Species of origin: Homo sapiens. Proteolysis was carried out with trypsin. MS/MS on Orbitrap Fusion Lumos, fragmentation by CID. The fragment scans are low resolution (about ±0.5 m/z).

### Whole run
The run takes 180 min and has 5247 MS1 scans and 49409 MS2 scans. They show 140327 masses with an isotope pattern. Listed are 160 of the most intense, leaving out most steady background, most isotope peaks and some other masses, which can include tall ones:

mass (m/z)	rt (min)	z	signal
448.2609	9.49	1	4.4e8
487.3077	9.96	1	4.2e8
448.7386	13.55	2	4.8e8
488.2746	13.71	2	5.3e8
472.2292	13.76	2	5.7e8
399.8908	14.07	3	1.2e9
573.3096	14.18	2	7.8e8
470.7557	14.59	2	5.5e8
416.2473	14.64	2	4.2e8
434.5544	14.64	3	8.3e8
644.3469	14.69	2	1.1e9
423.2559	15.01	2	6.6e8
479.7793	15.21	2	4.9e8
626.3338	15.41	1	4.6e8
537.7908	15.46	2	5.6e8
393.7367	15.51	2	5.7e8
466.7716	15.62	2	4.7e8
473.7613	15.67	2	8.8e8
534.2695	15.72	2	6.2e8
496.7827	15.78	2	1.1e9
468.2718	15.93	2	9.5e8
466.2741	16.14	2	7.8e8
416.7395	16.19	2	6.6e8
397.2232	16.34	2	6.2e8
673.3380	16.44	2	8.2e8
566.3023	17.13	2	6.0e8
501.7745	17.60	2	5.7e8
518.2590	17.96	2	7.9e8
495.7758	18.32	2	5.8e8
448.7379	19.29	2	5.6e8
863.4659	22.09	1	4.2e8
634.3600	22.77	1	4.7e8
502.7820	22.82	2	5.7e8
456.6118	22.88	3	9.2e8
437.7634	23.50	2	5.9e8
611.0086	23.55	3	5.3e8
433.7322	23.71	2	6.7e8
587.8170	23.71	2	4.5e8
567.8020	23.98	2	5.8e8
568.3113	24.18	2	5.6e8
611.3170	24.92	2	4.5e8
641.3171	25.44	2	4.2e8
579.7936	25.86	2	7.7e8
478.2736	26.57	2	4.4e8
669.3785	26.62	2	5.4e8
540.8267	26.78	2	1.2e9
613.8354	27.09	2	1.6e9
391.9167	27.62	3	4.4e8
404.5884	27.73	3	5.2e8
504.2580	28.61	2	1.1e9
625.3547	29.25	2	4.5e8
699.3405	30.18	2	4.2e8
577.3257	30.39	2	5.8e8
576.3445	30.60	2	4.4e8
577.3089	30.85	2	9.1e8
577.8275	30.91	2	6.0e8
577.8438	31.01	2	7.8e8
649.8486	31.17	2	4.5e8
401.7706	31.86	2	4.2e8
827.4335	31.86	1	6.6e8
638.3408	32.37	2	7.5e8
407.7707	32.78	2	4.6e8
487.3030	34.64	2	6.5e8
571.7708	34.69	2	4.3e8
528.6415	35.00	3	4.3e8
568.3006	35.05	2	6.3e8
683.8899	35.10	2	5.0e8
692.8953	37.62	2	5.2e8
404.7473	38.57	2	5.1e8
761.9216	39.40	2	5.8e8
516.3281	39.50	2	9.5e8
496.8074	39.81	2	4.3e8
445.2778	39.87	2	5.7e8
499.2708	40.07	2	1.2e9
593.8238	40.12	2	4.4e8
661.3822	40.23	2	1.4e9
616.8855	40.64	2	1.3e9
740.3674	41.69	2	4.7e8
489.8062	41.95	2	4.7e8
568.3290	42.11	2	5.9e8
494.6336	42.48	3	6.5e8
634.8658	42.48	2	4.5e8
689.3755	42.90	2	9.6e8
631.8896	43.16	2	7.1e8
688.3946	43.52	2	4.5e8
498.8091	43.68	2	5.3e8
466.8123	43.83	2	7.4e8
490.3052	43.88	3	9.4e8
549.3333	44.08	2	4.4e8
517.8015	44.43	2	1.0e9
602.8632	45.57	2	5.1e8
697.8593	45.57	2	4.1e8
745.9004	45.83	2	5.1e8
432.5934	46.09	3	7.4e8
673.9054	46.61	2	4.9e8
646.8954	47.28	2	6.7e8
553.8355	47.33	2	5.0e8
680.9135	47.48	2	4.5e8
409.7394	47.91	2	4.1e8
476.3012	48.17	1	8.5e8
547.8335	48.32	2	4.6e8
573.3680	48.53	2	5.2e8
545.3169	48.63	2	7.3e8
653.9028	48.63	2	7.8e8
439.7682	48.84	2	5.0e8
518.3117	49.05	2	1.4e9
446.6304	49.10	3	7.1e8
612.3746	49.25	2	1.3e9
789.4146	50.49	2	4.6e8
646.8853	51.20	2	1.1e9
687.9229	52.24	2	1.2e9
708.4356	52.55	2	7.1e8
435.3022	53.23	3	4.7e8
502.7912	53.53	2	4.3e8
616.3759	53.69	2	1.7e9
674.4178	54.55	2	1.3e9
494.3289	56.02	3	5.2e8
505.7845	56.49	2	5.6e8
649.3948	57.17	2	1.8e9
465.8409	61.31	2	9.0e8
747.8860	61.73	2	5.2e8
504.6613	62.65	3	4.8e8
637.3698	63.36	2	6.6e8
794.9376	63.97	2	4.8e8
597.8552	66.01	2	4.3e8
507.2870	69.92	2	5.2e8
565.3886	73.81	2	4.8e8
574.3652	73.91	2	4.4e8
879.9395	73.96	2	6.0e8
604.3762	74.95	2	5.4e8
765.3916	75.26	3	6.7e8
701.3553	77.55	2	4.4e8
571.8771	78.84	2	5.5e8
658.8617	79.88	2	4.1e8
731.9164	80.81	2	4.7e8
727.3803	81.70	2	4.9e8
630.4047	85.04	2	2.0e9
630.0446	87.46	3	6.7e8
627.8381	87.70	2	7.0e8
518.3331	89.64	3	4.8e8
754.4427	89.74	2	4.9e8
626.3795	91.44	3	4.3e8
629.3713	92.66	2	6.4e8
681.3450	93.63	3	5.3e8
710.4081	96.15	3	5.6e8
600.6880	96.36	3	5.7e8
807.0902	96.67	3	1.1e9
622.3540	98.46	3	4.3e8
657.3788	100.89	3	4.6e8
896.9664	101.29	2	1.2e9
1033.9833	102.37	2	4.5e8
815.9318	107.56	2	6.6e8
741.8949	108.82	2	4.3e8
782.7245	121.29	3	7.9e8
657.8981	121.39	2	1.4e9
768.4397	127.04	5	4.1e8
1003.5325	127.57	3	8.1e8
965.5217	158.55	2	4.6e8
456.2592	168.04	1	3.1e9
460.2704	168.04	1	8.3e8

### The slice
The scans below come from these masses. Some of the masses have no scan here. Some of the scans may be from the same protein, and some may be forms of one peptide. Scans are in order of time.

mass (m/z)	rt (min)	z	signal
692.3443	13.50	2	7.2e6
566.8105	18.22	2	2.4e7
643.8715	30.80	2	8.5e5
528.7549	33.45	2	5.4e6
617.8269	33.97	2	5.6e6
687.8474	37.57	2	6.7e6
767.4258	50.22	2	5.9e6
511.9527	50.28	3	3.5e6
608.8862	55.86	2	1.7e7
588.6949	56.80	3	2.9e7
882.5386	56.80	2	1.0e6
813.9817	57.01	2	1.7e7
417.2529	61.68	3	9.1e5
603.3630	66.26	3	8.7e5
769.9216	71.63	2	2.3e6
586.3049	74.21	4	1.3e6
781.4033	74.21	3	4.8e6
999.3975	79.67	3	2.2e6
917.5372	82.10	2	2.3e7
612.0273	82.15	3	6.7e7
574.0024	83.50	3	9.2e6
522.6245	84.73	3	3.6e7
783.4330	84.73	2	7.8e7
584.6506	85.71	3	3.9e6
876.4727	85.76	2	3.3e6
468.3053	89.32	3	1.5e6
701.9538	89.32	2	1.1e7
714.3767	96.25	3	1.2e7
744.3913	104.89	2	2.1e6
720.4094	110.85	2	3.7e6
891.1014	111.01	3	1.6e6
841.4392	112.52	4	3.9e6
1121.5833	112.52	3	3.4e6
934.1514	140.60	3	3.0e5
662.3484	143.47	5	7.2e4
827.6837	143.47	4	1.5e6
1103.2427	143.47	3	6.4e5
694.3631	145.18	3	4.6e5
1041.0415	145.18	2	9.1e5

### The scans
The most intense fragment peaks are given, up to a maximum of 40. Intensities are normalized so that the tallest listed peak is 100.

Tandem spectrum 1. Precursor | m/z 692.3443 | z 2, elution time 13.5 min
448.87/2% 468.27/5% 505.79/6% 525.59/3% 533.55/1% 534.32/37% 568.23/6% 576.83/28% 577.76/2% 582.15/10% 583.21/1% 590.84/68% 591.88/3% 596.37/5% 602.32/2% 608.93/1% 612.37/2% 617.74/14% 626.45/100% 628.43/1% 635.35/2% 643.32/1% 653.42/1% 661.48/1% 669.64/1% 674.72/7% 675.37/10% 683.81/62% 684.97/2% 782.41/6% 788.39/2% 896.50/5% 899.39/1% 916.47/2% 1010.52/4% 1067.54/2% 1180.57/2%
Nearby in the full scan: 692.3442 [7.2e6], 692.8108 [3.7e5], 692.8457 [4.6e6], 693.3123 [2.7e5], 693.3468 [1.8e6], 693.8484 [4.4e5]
Annotation: b10 2+ at 626.45; b9 2+ at 590.84; precursor-H2O 2+ at 683.81; b8 2+ at 534.32; b10-NH3 2+ or b10-H2O 2+ at 617.74; b9-H2O 2+ or b9-NH3 2+ at 582.15; a3 at 568.23; b5 at 782.41; b7 2+ at 505.79; b2 at 468.27; b6 at 896.50; b3 at 596.37; b7 at 1010.52; y9 at 916.47; b9 at 1180.57; b8 at 1067.54; b4 at 653.42
Best candidate: (tmt)-THQGENNGLAN, probability 0.99

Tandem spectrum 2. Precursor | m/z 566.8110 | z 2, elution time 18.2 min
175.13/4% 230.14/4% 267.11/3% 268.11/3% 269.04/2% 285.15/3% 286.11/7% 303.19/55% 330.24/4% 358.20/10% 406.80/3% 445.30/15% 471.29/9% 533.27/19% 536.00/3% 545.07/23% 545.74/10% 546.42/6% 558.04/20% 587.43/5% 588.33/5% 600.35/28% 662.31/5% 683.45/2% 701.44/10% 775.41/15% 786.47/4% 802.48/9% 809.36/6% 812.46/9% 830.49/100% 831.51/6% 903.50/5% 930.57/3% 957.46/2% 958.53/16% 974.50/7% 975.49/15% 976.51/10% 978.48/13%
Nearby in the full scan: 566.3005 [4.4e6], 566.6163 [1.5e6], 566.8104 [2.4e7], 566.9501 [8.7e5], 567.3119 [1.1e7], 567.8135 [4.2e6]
Annotation: b5 at 830.49; y2 at 303.19; b3 at 600.35; precursor-H2O 2+ at 558.04; y4 at 533.27; b6 at 958.53; y6 at 775.41; b1 at 358.20; b4 at 701.44; b5-H2O at 812.46; a5 at 802.48; b2 at 471.29; y2-NH3 at 286.11; b5 M+1 at 831.51; y5 at 662.31; a1 at 330.24; y1 at 175.13; y2-H2O at 285.15; a6 at 930.57; y4 2+ at 267.11; b4-H2O at 683.45
Best candidate: (tmt)-QLETEQR, probability 0.98

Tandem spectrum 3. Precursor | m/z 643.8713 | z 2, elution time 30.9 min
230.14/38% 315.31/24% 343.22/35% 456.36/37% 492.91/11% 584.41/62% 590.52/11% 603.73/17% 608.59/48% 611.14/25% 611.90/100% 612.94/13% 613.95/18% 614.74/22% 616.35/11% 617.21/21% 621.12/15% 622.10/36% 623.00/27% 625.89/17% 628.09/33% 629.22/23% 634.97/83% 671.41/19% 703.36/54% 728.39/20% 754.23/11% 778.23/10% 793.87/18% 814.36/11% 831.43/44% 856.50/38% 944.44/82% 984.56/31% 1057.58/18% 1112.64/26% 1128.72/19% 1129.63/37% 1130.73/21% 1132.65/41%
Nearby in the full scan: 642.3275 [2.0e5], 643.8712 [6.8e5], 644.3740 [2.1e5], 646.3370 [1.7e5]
Annotation: precursor-H2O 2+ at 634.97; y8 at 944.44; b3 at 584.41; y6 at 703.36; y7 at 831.43; b6 at 856.50; b2 at 456.36; b1 at 343.22; b7 at 984.56; b8 at 1112.64; a1 at 315.31; b5 at 728.39; b4 at 671.41; y5 at 616.35; y7-NH3 at 814.36
Best candidate: (tmt)-LLQSGQQQR, probability 0.99

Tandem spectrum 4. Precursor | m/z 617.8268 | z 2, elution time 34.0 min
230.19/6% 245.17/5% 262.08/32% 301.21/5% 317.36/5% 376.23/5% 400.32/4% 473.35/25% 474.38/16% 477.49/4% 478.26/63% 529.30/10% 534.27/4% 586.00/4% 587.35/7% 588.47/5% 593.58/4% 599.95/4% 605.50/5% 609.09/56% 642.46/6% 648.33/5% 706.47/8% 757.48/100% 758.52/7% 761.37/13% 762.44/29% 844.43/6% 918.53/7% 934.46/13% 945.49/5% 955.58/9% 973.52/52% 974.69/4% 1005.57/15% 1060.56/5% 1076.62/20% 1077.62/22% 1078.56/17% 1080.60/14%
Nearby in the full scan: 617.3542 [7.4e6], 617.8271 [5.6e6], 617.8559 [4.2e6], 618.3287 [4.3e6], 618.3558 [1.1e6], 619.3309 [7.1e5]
Annotation: b5 at 757.48; y4 at 478.26; precursor-H2O 2+ at 609.09; b7 at 973.52; y2 at 262.08; y8 at 934.46; b3 at 529.30; b7-H2O at 955.58; y6 at 706.47; b5 M+1 at 758.52; b6 at 844.43; b4 at 642.46; b8 at 1060.56; y2-NH3 at 245.17; b1 at 301.21; a7 at 945.49; b2 at 400.32; b7 M+1 at 974.69
Best candidate: (tmt)-AVELDSESR, probability 0.99

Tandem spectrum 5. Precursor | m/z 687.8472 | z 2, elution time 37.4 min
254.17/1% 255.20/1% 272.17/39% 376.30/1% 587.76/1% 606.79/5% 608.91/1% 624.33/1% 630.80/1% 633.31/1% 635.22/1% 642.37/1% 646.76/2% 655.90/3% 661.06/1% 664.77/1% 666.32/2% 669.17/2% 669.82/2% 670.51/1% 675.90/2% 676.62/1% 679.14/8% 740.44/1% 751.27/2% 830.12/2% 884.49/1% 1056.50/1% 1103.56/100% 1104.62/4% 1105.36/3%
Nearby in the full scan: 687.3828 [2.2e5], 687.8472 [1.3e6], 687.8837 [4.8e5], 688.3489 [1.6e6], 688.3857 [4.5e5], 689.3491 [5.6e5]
Annotation: no assignments
Best candidate: unknown

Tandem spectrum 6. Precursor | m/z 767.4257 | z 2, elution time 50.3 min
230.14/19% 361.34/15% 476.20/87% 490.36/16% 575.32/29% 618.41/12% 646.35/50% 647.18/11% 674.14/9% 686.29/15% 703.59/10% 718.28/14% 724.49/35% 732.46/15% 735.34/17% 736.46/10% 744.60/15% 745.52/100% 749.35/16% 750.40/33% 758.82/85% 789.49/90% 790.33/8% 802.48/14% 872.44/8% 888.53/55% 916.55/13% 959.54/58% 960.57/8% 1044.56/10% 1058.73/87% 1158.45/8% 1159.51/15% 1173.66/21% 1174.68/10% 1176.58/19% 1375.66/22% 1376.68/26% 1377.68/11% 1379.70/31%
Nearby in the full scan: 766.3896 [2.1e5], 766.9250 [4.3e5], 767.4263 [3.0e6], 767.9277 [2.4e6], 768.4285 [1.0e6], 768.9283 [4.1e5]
Annotation: b5 at 745.52; y5 at 789.49; b2 at 476.20; y8 at 1058.73; precursor-H2O 2+ at 758.82; y7 at 959.54; y6 at 888.53; b4 at 646.35; b3 at 575.32; y9 at 1173.66; y2 at 490.36; b1 at 361.34; y4 at 732.46; b6 at 802.48; b7 at 916.55; y3 at 618.41; b4 M+1 at 647.18; b8 at 1044.56; y9 M+1 at 1174.68; b9 at 1158.45; y5 M+1 at 790.33; y7 M+1 at 960.57
Best candidate: (tmt)-MDVAVGNQNK(tmt), probability 0.99

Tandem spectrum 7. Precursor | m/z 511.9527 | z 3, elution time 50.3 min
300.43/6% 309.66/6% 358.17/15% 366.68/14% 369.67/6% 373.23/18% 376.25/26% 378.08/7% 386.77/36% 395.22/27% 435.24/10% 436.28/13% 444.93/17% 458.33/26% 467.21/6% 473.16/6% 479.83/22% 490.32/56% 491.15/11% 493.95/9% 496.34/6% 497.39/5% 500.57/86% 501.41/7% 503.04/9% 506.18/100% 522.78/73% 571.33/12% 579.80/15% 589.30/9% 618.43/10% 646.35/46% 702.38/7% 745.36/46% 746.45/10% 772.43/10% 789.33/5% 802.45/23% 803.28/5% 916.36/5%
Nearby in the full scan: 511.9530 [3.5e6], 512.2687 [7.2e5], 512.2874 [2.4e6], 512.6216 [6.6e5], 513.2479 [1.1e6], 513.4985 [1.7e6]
Same neutral mass as scan 6, at another charge and at about the same time. Recurring here: that scan's b4, b5, b6, b7, y2, y3 and y5.
Annotation: precursor-H2O 3+ at 506.18; b8 2+ at 522.78; y2 at 490.32; b5 at 745.36; b4 at 646.35; y5 2+ at 395.22; b2-H2O at 458.33; y1 at 376.25; b6 at 802.45; b5 2+ at 373.23; y6 2+ at 444.93; b9 2+ at 579.80; y4 2+ at 366.68; y2 M+1 at 491.15; y3 at 618.43; y5-NH3 at 772.43; b5 M+1 at 746.45; y3 2+ at 309.66; b6 M+1 at 803.28; b7 at 916.36; y5 at 789.33
Best candidate: (tmt)-MDVAVGNQNK(tmt), probability 0.99

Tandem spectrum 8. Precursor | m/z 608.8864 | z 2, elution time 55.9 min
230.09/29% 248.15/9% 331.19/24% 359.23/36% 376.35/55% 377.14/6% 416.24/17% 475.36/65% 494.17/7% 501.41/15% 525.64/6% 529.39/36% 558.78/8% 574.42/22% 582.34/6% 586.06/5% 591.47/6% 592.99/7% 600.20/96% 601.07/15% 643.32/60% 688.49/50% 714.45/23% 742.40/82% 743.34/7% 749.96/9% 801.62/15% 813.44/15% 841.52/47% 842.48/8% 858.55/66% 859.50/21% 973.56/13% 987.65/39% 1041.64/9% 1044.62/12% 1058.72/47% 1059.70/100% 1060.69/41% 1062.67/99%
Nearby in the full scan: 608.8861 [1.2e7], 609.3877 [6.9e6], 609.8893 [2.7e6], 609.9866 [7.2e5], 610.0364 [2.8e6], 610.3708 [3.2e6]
Annotation: precursor-H2O 2+ at 600.20; b5 at 742.40; y6 at 858.55; y2 at 475.36; b4 at 643.32; y1 at 376.35; y4 at 688.49; b6 at 841.52; b1 at 359.23; b3 at 529.39; a1 at 331.19; a5 at 714.45; y3 at 574.42; y6 M+1 at 859.50; b2 at 416.24; y5 at 801.62; a3 at 501.41; b6 M+1 at 842.48; b5 M+1 at 743.34
Best candidate: (tmt)-EGLNVVK(tmt), probability 0.99

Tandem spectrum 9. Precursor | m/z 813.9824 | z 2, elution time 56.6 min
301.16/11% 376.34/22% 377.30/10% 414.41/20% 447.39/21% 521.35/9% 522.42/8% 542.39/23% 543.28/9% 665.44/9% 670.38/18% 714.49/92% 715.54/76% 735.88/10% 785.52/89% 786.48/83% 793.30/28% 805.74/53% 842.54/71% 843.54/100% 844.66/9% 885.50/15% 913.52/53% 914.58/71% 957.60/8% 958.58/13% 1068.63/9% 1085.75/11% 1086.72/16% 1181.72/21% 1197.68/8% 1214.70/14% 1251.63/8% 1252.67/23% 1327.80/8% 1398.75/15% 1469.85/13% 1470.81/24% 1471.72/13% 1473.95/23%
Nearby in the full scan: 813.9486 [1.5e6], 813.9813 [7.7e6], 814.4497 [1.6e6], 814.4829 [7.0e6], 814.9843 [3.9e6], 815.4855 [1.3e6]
Annotation: no assignments
Best candidate: no confident match

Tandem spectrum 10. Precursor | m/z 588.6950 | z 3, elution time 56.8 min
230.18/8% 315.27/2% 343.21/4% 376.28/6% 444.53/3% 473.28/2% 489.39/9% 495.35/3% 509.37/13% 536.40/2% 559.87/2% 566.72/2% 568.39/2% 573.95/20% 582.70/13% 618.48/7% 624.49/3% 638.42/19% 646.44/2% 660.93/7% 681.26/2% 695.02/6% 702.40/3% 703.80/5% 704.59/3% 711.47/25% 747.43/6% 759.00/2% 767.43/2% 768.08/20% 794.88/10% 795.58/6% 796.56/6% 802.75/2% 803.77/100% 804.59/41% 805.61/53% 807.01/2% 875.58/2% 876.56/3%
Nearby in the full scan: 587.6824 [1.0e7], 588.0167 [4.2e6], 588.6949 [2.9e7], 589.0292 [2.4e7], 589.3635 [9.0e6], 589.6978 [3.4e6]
Annotation: y8 2+ at 711.47; b6 2+ at 573.95; b7 2+ at 638.42; precursor-H2O 3+ at 582.70; b5 2+ at 509.37; y2 at 489.39; y3 at 618.48; y7 2+ at 660.93; y1 at 376.28; y4 at 747.43; b8 2+ at 695.02; b1 at 343.21; y5 at 876.56; y8-H2O 2+ at 702.40; a1 at 315.27
Best candidate: (tmt)-LTSK(tmt)EEELK(tmt), probability 0.99

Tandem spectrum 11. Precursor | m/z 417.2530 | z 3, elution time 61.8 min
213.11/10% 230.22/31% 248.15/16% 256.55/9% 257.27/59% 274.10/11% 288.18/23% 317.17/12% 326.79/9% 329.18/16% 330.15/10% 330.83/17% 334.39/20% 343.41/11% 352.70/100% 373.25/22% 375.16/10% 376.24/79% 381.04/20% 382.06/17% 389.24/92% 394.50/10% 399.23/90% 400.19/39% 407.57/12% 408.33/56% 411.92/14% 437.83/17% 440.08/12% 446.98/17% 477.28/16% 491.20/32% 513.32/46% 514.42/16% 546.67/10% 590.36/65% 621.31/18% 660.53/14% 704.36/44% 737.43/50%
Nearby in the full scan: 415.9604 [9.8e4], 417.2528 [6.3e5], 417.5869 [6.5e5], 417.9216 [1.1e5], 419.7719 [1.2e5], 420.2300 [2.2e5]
Annotation: y5 2+ or b4 2+ at 352.70; y1 at 376.24; y5 or b4 at 704.36; b5 2+ at 381.04; b6 2+ at 437.83; b3 2+ at 317.17
Best candidate: (tmt)-C(cam)RSAGIK(tmt), probability 0.70; or none of these, probability 0.30

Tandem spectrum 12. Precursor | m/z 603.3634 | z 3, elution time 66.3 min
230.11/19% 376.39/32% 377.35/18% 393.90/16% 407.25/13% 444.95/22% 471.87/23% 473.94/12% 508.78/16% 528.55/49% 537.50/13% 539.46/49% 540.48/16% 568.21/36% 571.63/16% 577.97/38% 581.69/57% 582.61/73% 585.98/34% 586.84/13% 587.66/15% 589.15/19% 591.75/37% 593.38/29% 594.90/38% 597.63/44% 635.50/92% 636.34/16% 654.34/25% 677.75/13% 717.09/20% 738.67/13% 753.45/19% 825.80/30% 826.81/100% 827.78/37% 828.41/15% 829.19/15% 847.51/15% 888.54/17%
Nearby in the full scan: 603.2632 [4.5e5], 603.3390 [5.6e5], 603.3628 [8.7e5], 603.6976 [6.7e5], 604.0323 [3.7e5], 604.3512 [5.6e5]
Annotation: b7 2+ at 635.50; b5 2+ at 528.55; y2 at 539.46; precursor-H2O 3+ at 597.63; b6 2+ at 577.97; y1 at 376.39; y3 at 654.34; b4 2+ at 471.87; b8 2+ at 717.09; y4 at 753.45; y2 M+1 at 540.48; b1 at 587.66; b3 2+ at 407.25
Best candidate: (tmt)-K(tmt)PEELVDYK(tmt), probability 0.99

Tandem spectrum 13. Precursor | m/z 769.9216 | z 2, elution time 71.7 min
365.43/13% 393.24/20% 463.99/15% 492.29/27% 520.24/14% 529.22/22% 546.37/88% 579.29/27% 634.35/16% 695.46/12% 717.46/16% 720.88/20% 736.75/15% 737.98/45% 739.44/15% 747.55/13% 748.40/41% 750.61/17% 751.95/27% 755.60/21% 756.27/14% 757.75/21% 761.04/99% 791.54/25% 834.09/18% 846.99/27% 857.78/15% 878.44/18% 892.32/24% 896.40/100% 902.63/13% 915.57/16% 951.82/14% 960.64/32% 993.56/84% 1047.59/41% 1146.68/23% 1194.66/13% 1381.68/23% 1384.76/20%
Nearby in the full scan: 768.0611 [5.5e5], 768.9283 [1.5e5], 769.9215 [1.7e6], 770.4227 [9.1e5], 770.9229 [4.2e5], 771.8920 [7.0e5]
Annotation: precursor-H2O 2+ at 761.04; y5 at 546.37; b7 at 993.56; y7 at 748.40; y10 at 1047.59; y9 at 960.64; b3 at 579.29; b2 at 492.29; b5 at 791.54; y11 at 1146.68; y5-NH3 at 529.22; b1 at 393.24; b6 at 878.44; b9 at 1194.66; a1 at 365.43
Best candidate: (tmt)-YVSVISDNSGLR, probability 0.99

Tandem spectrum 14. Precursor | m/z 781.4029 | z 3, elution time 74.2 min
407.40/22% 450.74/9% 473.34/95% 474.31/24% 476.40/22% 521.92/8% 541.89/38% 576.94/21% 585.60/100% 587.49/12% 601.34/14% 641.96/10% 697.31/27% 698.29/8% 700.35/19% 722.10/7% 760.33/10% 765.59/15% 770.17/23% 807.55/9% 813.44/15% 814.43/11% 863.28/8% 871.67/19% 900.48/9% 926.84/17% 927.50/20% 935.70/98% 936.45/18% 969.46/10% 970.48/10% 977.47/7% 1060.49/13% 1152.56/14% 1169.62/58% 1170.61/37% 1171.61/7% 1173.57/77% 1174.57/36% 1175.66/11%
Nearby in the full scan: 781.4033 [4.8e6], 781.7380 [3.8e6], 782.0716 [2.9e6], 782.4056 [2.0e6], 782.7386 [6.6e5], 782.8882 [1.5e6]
Annotation: y8 2+ at 585.60; b15 2+ at 935.70; y2 at 473.34; b9 at 1173.57; y8 at 1169.62; y8 M+1 at 1170.61; b9 M+1 at 1174.57; y2 M+1 at 474.31; b6 2+ at 407.40; y13 2+ or b14 2+ at 871.67; b5 at 700.35; b6 at 813.44; y11 2+ at 765.59; y3 at 601.34; y8-NH3 at 1152.56; b8 at 1060.49; b9 2+ at 587.49; y9 2+ at 641.96; b7 2+ at 450.74; b13 2+ at 807.55; b7 at 900.48; b8-H2O 2+ at 521.92; y10 2+ at 722.10; y16 2+ at 977.47
Best candidate: (tmt)-C(cam)PGGVLSC(cam)IPDNNQQPK(tmt), probability 0.99

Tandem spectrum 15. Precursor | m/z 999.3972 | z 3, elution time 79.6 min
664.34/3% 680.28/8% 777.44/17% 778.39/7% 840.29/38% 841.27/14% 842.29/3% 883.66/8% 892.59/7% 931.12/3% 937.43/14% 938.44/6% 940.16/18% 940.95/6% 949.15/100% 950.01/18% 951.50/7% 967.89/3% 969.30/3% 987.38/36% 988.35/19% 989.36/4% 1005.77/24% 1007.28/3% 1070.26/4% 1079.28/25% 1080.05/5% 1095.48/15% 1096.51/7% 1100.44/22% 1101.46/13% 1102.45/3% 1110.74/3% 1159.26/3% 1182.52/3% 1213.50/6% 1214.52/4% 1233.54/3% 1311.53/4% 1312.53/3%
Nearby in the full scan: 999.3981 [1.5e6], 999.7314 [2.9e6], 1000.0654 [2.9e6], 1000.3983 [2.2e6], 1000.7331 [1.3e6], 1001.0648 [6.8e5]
Annotation: b14 2+ at 949.15; y6 at 840.29; y7 at 987.38; b16 2+ at 1079.28; b15 2+ at 1005.77; y8 at 1100.44; y7 M+1 at 988.35; b14-H2O 2+ at 940.16; b4 or y12-H2O 2+ at 777.44; b7 at 1095.48; y6 M+1 at 841.27; b5 at 937.43; y8 M+1 at 1101.46; y5 at 680.28; b13 2+ at 892.59; b7 M+1 at 1096.51; y15 2+ at 951.50; y9 at 1213.50; b5 M+1 at 938.44; b9 at 1311.53; y9 M+1 at 1214.52; b3 at 664.34; b9 M+1 at 1312.53; b8 at 1182.52; y7-H2O at 969.30
Best candidate: (tmt)-C(cam)C(cam)NIC(cam)GTSENDDQLLFC(cam)DDC(cam)DR, probability 0.99

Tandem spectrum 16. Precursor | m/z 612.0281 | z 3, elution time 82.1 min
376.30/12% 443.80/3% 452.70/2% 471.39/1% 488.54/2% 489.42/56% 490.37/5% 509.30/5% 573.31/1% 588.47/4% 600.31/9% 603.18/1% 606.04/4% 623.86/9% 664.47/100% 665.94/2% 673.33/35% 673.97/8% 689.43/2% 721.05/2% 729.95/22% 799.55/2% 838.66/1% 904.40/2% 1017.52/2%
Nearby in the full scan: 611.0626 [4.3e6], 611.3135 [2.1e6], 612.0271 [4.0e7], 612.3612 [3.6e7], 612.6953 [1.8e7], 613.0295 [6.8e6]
Annotation: b12-H2O 2+ at 664.47; y2 at 489.42; b12 2+ at 673.33; b13 2+ at 729.95; y1 at 376.30; b5-NH3 or y9-H2O 2+ at 600.31; b11 2+ at 623.86; b9 2+ at 509.30; y2 M+1 at 490.37; precursor-H2O 3+ at 606.04; y3 at 588.47; b8-H2O 2+ at 443.80; b8 at 904.40; y4 at 689.43; b8 2+ at 452.70; b9 at 1017.52; y2-H2O at 471.39
Best candidate: (tmt)-AASASESALQTVIK(tmt), probability 0.90

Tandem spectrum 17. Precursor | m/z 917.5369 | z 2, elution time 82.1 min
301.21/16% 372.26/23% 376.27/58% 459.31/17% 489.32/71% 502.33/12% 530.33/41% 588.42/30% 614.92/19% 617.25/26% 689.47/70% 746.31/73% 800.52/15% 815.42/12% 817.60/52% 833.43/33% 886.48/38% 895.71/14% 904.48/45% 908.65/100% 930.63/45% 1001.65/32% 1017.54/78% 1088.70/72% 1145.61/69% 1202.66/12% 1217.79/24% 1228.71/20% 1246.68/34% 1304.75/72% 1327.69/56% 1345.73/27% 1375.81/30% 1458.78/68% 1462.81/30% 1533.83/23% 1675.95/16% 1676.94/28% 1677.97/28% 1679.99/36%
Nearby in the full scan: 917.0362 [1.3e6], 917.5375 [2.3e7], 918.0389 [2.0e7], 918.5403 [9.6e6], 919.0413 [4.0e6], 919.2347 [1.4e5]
The same neutral mass as scan 16, in a different charge state and at about the same time. Shared peaks include that scan's b8, b9, y1, y2, y3 and y4.
Annotation: precursor-H2O 2+ at 908.65; b9 at 1017.54; b6 at 746.31; y8 at 1088.70; y10 at 1304.75; y2 at 489.32; y4 at 689.47; b10 at 1145.61; b13 at 1458.78; y1 at 376.27; b12-H2O at 1327.69; y5 at 817.60; b8 at 904.48; y6 at 930.63; b4 at 530.33; b8-H2O at 886.48; b11 at 1246.68; b7 at 833.43; y7 at 1001.65; y3 at 588.42; y11 at 1375.81; y12 at 1462.81; b12 at 1345.73; b5 at 617.25; y9 at 1217.79; b2 at 372.26; y13 at 1533.83; b11-H2O at 1228.71; b3 at 459.31; b1 at 301.21; y5-NH3 at 800.52; b7-H2O at 815.42; a4 at 502.33
Best candidate: (tmt)-AASASESALQTVIK(tmt), probability 0.99

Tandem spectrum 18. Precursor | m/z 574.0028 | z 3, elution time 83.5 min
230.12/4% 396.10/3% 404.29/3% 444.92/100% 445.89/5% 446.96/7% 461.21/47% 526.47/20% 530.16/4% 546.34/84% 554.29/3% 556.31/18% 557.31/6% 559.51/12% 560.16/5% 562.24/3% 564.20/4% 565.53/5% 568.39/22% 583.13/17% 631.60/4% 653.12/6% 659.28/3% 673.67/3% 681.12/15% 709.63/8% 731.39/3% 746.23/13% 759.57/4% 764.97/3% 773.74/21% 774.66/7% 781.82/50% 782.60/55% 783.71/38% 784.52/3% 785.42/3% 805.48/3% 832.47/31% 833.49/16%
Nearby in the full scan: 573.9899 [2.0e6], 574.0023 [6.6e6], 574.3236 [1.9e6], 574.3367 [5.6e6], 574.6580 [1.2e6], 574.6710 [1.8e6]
Annotation: b3 2+ at 444.92; y7 at 832.47; precursor-H2O 3+ at 568.39; b9 2+ or b2 at 773.74; b4 2+ at 526.47; y5 at 556.31; b5 2+ at 583.13; y7 M+1 at 833.49; b7 2+ at 681.12; b8 2+ at 709.63; y5 M+1 at 557.31; y9 2+ at 653.12; y4 2+ at 230.12; b6 2+ at 631.60
Best candidate: (tmt)-WK(tmt)DYLPVGQR, probability 0.99

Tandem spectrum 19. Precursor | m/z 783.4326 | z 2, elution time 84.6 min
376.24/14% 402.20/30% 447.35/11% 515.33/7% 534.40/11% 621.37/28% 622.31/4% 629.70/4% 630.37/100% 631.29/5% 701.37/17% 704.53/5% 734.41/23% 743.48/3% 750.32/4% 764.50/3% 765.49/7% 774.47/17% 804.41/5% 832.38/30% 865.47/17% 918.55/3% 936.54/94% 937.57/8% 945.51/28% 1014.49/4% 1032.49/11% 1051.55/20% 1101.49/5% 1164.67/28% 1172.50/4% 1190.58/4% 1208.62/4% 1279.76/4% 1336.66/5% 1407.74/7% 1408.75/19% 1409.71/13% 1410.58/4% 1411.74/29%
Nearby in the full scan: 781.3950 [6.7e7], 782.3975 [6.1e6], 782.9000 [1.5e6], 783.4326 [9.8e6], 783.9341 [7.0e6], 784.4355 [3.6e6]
Annotation: b4 at 630.37; y7 at 936.54; b2 at 402.20; b6 at 832.38; y4 at 621.37; y9 at 1164.67; b7 at 945.51; y5 at 734.41; y8 at 1051.55; precursor-H2O 2+ at 774.47; b5 at 701.37; y6 at 865.47; y1 at 376.24; y2 at 447.35; y3 at 534.40; b8 at 1032.49; y7 M+1 at 937.57; b3 at 515.33; b9-H2O at 1101.49; b4 M+1 at 631.29; a6 at 804.41; b10-H2O at 1172.50; b8-H2O at 1014.49; y4 M+1 at 622.31; y10 at 1279.76; b10 at 1190.58; y7-H2O at 918.55
Best candidate: (tmt)-GDIDAMISSAK(tmt), probability 0.99

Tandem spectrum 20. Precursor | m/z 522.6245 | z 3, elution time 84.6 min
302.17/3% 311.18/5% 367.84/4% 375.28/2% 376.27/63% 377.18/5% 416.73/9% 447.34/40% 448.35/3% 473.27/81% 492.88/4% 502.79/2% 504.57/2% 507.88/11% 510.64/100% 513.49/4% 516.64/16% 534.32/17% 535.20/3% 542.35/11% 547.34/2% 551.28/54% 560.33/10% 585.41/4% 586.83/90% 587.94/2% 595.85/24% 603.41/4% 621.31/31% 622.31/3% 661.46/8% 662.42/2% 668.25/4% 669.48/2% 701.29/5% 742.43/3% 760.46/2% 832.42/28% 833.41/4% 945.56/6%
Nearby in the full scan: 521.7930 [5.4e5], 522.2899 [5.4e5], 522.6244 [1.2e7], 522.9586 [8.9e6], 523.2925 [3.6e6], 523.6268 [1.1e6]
The same neutral mass as scan 19, at another charge and at about the same time. Shared peaks include scan 19's b5, b6, b7, y1, y2, y3 and y4.
Annotation: b10-H2O 2+ at 586.83; b7 2+ at 473.27; y1 at 376.27; b9-H2O 2+ at 551.28; y2 at 447.34; y4 at 621.31; b6 at 832.42; b10 2+ at 595.85; y3 at 534.32; b8-H2O 2+ at 507.88; b9 2+ at 560.33; b6 2+ at 416.73; b7 at 945.56; y1 M+1 at 377.18; b5 at 701.29; y4 2+ at 311.18; b6 M+1 at 833.41; y4-H2O at 603.41; y5 2+ at 367.84; y4 M+1 at 622.31; y2 M+1 at 448.35; y3 M+1 at 535.20
Best candidate: (tmt)-GDIDAMISSAK(tmt), probability 0.99

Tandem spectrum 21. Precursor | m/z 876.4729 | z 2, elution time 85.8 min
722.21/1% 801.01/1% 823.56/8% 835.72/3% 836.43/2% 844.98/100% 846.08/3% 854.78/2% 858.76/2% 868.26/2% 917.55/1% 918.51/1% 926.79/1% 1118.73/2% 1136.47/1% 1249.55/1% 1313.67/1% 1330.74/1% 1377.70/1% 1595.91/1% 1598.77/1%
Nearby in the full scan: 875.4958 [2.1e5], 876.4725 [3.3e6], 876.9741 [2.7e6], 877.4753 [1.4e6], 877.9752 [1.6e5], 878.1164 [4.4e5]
Annotation: precursor-NH3 2+ at 868.26
Best candidate: (tmt)-EM(ox)ESIWNLQK(tmt), probability 0.60; or none of these, probability 0.40

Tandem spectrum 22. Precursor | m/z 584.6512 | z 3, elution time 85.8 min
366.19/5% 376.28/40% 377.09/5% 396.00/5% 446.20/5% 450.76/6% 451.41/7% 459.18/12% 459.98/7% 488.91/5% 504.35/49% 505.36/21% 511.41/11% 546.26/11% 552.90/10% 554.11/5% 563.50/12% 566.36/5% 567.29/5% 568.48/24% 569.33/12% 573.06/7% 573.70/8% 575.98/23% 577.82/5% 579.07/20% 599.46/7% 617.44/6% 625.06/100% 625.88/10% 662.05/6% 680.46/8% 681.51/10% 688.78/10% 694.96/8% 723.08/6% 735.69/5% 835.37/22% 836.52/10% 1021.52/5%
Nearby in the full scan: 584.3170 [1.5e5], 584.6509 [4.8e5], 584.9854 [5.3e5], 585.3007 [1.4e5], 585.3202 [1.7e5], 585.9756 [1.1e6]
Annotation: b8 2+ at 625.06; y2 at 504.35; y1 at 376.28; b7 2+ at 568.48; b5 at 835.37; y2 M+1 at 505.36; precursor-H2O 3+ at 579.07; y5 2+ at 459.18; b6 2+ at 511.41; b5 M+1 at 836.52; y3-H2O at 599.46; y3 at 617.44; y4 2+ at 366.19; b6 at 1021.52; y1 M+1 at 377.09
Best candidate: (tmt)-EM(ox)ESIWNLQK(tmt), probability 0.99

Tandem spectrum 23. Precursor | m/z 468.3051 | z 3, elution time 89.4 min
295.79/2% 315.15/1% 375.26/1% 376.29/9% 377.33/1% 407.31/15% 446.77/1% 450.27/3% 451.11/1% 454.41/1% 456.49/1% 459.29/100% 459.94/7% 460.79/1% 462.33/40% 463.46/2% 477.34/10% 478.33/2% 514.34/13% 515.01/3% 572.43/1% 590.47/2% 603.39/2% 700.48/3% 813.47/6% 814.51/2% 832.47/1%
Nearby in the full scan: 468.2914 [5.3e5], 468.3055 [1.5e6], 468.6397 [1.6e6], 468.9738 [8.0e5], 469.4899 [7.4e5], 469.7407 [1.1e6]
Annotation: b2 at 459.29; precursor-H2O 3+ at 462.33; b6 2+ or y6-H2O 2+ at 407.31; b8 2+ or y8-H2O 2+ at 514.34; y2 at 477.34; y1 at 376.29; b6 at 813.47; b5 at 700.48; y2 M+1 at 478.33; y1 M+1 at 377.33
Best candidate: (tmt)-QTIGALLTK(tmt), probability 0.99

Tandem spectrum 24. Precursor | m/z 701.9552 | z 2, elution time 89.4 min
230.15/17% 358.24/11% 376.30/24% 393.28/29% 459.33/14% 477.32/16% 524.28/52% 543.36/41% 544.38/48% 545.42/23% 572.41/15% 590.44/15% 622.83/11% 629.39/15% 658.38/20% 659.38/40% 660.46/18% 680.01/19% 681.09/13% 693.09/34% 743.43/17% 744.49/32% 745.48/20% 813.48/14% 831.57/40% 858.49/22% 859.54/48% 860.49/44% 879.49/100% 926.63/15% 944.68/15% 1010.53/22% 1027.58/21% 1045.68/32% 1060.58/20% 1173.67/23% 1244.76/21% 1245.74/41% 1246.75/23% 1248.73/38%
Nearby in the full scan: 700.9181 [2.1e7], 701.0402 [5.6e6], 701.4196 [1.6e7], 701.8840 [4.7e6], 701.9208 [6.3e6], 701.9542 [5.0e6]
Same neutral mass as scan 23, in a different charge state and at about the same time. Shared peaks include scan 23's b2, b6, y1 and y2.
Annotation: a3 at 544.38; y6 at 831.57; precursor-H2O 2+ at 693.09; y8 at 1045.68; y1 at 376.30; b8-NH3 at 1010.53; b8 at 1027.58; y2 at 477.32; y7 at 944.68; y3 at 590.44; b3 at 572.41; b7 at 926.63; b4 at 629.39; b6 at 813.48; b2 at 459.33; b1 at 358.24
Best candidate: (tmt)-QTIGALLTK(tmt), probability 0.99

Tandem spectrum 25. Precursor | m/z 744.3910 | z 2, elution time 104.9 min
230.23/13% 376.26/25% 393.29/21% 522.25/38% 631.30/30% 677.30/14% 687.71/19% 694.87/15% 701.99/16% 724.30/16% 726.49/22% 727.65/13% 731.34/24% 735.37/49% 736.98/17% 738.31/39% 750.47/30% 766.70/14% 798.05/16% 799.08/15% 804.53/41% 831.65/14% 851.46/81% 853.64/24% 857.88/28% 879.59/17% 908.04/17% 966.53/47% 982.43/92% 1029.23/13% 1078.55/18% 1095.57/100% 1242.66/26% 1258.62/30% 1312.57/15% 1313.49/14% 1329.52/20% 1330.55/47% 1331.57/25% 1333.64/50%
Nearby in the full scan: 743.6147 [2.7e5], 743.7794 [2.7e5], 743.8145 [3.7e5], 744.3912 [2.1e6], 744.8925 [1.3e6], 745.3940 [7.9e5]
Annotation: y9 at 1095.57; b6 at 982.43; b5 at 851.46; precursor-H2O 2+ at 735.37; y8 at 966.53; b4 at 738.31; b2 at 522.25; y6 at 750.47; b8 at 1242.66; y3 or b1 at 393.29; y9-NH3 at 1078.55; y7 at 879.59
Best candidate: (tmt)-YESELMIFAR, probability 0.99

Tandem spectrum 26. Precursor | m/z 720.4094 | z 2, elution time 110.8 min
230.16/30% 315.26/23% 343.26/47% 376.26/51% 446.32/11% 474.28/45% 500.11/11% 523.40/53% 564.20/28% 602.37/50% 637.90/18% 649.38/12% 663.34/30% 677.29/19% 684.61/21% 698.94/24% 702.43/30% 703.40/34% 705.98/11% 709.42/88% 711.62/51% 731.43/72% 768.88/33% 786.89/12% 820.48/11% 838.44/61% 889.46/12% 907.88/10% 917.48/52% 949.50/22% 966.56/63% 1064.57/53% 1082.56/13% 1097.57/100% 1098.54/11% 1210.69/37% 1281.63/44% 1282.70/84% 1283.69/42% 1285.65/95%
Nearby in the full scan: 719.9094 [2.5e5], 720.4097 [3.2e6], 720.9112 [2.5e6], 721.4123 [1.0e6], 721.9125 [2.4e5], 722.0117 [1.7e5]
Annotation: y6 at 1097.57; y3 at 709.42; b4 at 731.43; y5 at 966.56; y4 at 838.44; b6 at 1064.57; y2 at 523.40; b5 at 917.48; precursor-H2O 2+ at 711.62; y1 at 376.26; b3 at 602.37; b1 at 343.26; b2 at 474.28; a1 at 315.26; y5-NH3 at 949.50; a5 at 889.46; y4-H2O at 820.48; y6 M+1 at 1098.54; a2 at 446.32
Best candidate: (tmt)-LMQEWFK(tmt), probability 0.99

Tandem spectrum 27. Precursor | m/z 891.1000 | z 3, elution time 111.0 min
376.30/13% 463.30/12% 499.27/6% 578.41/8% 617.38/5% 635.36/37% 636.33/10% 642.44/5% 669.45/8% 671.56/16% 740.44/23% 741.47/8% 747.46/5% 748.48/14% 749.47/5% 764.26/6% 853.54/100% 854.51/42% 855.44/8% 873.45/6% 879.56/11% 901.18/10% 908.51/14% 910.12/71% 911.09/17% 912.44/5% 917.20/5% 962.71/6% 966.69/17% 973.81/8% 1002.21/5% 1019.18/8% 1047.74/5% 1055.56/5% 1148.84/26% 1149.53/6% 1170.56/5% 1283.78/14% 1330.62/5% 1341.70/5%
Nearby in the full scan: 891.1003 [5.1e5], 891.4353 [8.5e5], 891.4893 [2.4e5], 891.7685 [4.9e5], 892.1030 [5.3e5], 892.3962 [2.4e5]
Annotation: b7 at 853.54; y13 2+ at 910.12; b7 M+1 at 854.51; y4 at 635.36; b19 2+ at 1148.84; b6 at 740.44; y14 2+ at 966.69; b11 2+ at 671.56; y6 at 908.51; y5 at 748.48; y1 at 376.30; y2 at 463.30; y13-H2O 2+ at 901.18; y4 M+1 at 636.33; b16 2+ at 1019.18; y3 at 578.41; b5 at 669.45; b6 M+1 at 741.47; b15 2+ at 962.71; b14-H2O 2+ at 873.45; b3 at 499.27; y9 at 1330.62; b11 at 1341.70; y8 at 1170.56; y4-H2O at 617.38; y10 2+ at 747.46; y5 M+1 at 749.47; y7 at 1055.56; y15 2+ at 1002.21
Best candidate: (tmt)-GPDGLALPNNYC(cam)DFC(cam)LGDSK(tmt), probability 0.99

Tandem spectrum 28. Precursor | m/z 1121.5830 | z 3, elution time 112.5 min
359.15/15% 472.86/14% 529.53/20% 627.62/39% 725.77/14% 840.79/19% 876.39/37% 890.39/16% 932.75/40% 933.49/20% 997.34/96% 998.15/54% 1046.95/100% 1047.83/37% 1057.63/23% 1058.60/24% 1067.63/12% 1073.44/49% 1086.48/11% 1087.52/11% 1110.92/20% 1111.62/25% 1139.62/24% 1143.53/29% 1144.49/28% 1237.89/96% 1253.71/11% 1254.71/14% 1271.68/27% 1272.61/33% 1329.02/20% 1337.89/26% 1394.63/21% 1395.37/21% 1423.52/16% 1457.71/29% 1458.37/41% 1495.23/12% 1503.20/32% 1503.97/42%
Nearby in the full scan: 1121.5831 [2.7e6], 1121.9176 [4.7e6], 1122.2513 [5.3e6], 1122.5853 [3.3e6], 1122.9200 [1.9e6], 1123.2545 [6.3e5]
Annotation: b17 2+ at 1046.95; b16 2+ at 997.34; b15 2+ at 932.75; b9 2+ at 627.62; b14 2+ at 876.39; b26 2+ at 1503.20; y11 at 1143.53; y12 at 1271.68; b19 2+ at 1139.62; b7 at 1057.63; b24 2+ at 1394.63; b7 2+ at 529.53; b18 2+ at 1110.92; b13 2+ at 840.79; y8 at 890.39; y3 at 359.15; b6 2+ at 472.86; b11 2+ at 725.77; b9 at 1253.71; y10 at 1086.48
Best candidate: (tmt)-NIHVNHIPVPVTEALEVQGPVSLNGC(cam)PDQ, probability 0.99

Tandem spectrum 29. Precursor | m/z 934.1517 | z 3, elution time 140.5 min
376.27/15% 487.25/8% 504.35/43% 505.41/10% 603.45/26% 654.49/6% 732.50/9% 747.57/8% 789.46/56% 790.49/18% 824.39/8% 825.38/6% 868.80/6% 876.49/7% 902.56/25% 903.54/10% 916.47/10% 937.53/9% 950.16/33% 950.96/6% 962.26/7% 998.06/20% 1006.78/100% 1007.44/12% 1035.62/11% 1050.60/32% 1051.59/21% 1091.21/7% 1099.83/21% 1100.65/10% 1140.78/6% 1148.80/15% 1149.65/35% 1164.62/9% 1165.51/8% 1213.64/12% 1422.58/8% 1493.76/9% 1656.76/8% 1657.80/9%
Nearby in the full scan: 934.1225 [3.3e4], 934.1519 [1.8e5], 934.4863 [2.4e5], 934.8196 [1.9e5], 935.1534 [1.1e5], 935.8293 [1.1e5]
Annotation: b17 2+ at 1006.78; y5 at 789.46; y2 at 504.35; b16 2+ at 950.16; b9 at 1050.60; y3 at 603.45; y6 at 902.56; b19 2+ at 1099.83; b9 M+1 at 1051.59; y5 M+1 at 790.49; y18-H2O 2+ or b20 2+ at 1148.80; y1 at 376.27; y2 M+1 at 505.41; y6 M+1 at 903.54; b14 M+1 at 1657.80; b8 at 937.53; y4 at 732.50; b10 at 1164.62; b13 at 1493.76; b7 at 824.39; b12 at 1422.58; b14 at 1656.76; b4 at 487.25; b10 M+1 at 1165.51; b13 2+ at 747.57; y9 2+ at 654.49
Best candidate: (ac)-MELAHSLLLNEEAYNQLGEVQK(tmt), probability 0.99

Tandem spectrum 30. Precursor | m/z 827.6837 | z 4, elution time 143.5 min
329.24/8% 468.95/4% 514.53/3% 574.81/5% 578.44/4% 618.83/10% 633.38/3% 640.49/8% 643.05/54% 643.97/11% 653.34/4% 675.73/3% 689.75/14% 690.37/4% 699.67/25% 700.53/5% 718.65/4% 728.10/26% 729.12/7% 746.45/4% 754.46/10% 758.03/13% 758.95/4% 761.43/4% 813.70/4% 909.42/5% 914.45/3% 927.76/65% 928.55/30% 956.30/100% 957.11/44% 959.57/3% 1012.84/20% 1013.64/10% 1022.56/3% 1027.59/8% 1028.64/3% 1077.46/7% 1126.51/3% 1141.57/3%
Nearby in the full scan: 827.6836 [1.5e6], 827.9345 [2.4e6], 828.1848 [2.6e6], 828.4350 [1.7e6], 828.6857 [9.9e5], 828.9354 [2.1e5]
Annotation: y14 2+ at 956.30; y13 2+ at 927.76; b9 2+ at 643.05; b11 2+ at 728.10; b10 2+ at 699.67; y15 2+ at 1012.84; y10 2+ at 758.03; b5 at 754.46; y13 3+ at 618.83; b1 at 329.24; b7 at 1027.59; b4 at 653.34; b6 at 914.45
Best candidate: (tmt)-VPLNTC(cam)LQELGPLEPEEMIEHC(cam)LK(tmt), probability 0.90

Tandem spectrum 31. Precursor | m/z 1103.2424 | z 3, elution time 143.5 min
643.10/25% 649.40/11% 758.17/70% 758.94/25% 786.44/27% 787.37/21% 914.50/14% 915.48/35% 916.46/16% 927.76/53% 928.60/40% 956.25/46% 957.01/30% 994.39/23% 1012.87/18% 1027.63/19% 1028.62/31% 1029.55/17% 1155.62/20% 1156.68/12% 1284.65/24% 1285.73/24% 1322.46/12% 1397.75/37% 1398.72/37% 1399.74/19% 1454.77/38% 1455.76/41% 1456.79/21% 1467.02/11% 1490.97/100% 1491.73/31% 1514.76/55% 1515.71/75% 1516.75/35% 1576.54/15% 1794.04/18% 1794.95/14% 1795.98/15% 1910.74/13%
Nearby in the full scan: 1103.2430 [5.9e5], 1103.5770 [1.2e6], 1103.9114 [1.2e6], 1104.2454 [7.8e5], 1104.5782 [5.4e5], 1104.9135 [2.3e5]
Same neutral mass as scan 30, in a different charge state and at about the same time. The peaks in common include that scan's b6, b7, b9 2+, y10 2+, y13 2+, y14 2+ and y15 2+.
Annotation: y10 2+ at 758.17; y10 at 1514.76; y13 2+ at 927.76; y14 2+ at 956.25; b11 M+1 at 1455.76; b11 at 1454.77; b10 at 1397.75; b10 M+1 at 1398.72; y5 at 915.48; y6 at 1028.62; y4 at 786.44; b9 2+ at 643.10; b9 at 1284.65; b8 at 1155.62; b7 at 1027.63; y15 2+ at 1012.87; b14 at 1794.04; y6 M+1 at 1029.55; y5 M+1 at 916.46; b6 at 914.50; b14 M+1 at 1794.95; b8 M+1 at 1156.68; y3 at 649.40; b23 2+ at 1467.02
Best candidate: (tmt)-VPLNTC(cam)LQELGPLEPEEMIEHC(cam)LK(tmt), probability 0.99

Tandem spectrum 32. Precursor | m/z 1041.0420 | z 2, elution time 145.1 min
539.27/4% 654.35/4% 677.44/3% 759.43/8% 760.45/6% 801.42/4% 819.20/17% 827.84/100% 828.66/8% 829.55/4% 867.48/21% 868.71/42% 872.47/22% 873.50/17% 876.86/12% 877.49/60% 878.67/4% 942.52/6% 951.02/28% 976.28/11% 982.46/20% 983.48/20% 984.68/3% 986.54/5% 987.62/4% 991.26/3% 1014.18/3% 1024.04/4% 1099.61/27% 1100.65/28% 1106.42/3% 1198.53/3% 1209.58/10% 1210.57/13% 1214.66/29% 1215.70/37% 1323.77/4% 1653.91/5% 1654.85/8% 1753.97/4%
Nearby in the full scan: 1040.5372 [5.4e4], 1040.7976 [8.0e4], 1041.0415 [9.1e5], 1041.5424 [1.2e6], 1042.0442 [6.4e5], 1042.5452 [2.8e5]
Annotation: b9 at 1214.66; b8 at 1099.61; b6 at 872.47; y7 at 867.48; y8 at 982.46; y10 at 1209.58; b5 at 759.43; b7 at 986.54; b13 at 1653.91
Best candidate: (tmt)-NSNTLLNLDPENVVFY, probability 0.90

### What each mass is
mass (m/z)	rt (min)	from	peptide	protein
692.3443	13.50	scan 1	(tmt)-THQGENNGLAN	LAMA3
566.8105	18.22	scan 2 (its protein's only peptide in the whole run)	(tmt)-QLETEQR	PDCL (rests on one peptide)
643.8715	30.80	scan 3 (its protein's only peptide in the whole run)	(tmt)-LLQSGQQQR	RUSC2 (rests on one peptide)
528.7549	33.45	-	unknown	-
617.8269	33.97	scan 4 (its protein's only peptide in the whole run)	(tmt)-AVELDSESR	MITD1 (rests on one peptide)
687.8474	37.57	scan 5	unknown	-
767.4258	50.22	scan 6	(tmt)-MDVAVGNQNK(tmt)	MICAL3
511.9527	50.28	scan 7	(tmt)-MDVAVGNQNK(tmt)	MICAL3
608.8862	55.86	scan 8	(tmt)-EGLNVVK(tmt)	NME2 (or a close relative)
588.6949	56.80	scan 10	(tmt)-LTSK(tmt)EEELK(tmt)	KTN1
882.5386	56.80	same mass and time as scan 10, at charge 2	(tmt)-LTSK(tmt)EEELK(tmt)	KTN1
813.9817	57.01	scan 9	unknown	-
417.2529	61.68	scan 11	(tmt)-C(cam)RSAGIK(tmt) (uncertain)	ATP1A1 (or a close relative), if the peptide is right
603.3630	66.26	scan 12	(tmt)-K(tmt)PEELVDYK(tmt)	NME2 (or a close relative)
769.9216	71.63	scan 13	(tmt)-YVSVISDNSGLR	LAMA3
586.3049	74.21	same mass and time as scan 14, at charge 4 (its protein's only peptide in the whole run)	(tmt)-C(cam)PGGVLSC(cam)IPDNNQQPK(tmt)	AKAP17A (rests on one peptide)
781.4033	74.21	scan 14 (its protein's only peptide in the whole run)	(tmt)-C(cam)PGGVLSC(cam)IPDNNQQPK(tmt)	AKAP17A (rests on one peptide)
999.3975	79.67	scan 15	(tmt)-C(cam)C(cam)NIC(cam)GTSENDDQLLFC(cam)DDC(cam)DR	DPF2
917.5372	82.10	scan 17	(tmt)-AASASESALQTVIK(tmt)	LAMA3
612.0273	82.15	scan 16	(tmt)-AASASESALQTVIK(tmt)	LAMA3
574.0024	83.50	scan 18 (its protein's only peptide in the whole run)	(tmt)-WK(tmt)DYLPVGQR	DUSP11 (rests on one peptide)
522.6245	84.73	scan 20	(tmt)-GDIDAMISSAK(tmt)	LAMA3
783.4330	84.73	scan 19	(tmt)-GDIDAMISSAK(tmt)	LAMA3
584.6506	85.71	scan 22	(tmt)-EM(ox)ESIWNLQK(tmt)	NUFIP2
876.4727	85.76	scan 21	(tmt)-EM(ox)ESIWNLQK(tmt) (uncertain)	NUFIP2, if the peptide is right
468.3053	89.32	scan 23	(tmt)-QTIGALLTK(tmt)	DSCC1
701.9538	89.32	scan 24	(tmt)-QTIGALLTK(tmt)	DSCC1
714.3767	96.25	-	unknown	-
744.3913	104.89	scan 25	(tmt)-YESELMIFAR	MICAL3
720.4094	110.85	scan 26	(tmt)-LMQEWFK(tmt)	MICAL3
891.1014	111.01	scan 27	(tmt)-GPDGLALPNNYC(cam)DFC(cam)LGDSK(tmt)	DPF2
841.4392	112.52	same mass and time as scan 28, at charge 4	(tmt)-NIHVNHIPVPVTEALEVQGPVSLNGC(cam)PDQ	LAMA3
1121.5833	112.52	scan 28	(tmt)-NIHVNHIPVPVTEALEVQGPVSLNGC(cam)PDQ	LAMA3
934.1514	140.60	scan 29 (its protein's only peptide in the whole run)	(ac)-MELAHSLLLNEEAYNQLGEVQK(tmt)	HEATR5A (rests on one peptide)
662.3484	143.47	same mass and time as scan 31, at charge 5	(tmt)-VPLNTC(cam)LQELGPLEPEEMIEHC(cam)LK(tmt)	DSCC1
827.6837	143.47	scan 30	(tmt)-VPLNTC(cam)LQELGPLEPEEMIEHC(cam)LK(tmt)	DSCC1
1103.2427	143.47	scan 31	(tmt)-VPLNTC(cam)LQELGPLEPEEMIEHC(cam)LK(tmt)	DSCC1
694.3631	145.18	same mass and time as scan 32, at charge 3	(tmt)-NSNTLLNLDPENVVFY	LAMA3
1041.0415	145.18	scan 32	(tmt)-NSNTLLNLDPENVVFY	LAMA3

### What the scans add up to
- Scans 1, 13, 16, 17, 19, 20, 28 and 32: 6 peptides of Laminin subunit alpha-3 (LAMA3, Q16787). These scans cover residues 2012-2022, 2196-2209, 2279-2289, 2524-2539, 2850-2861 and 3305-3333 of its 3333 residues.
- Scans 6, 7, 25 and 26: 3 peptides of [F-actin]-monooxygenase MICAL3 (MICAL3, Q7RTP6). These scans cover residues 712-721, 1893-1899 and 1910-1919 of its 2002 residues.
- Scans 8 and 12: 2 peptides of Nucleoside diphosphate kinase B (NME2, P22392). These scans cover residues 79-85 and 135-143 of its 152 residues. Each could also come from a close relative.
- Scans 15 and 27: 2 peptides of Zinc finger protein ubi-d4 (DPF2, Q92785). These scans cover residues 262-281 and 329-350 of its 391 residues.
- Scans 23, 24, 30 and 31: 2 peptides of Sister chromatid cohesion protein DCC1 (DSCC1, Q9BVC3). These scans cover residues 224-247 and 365-373 of its 393 residues.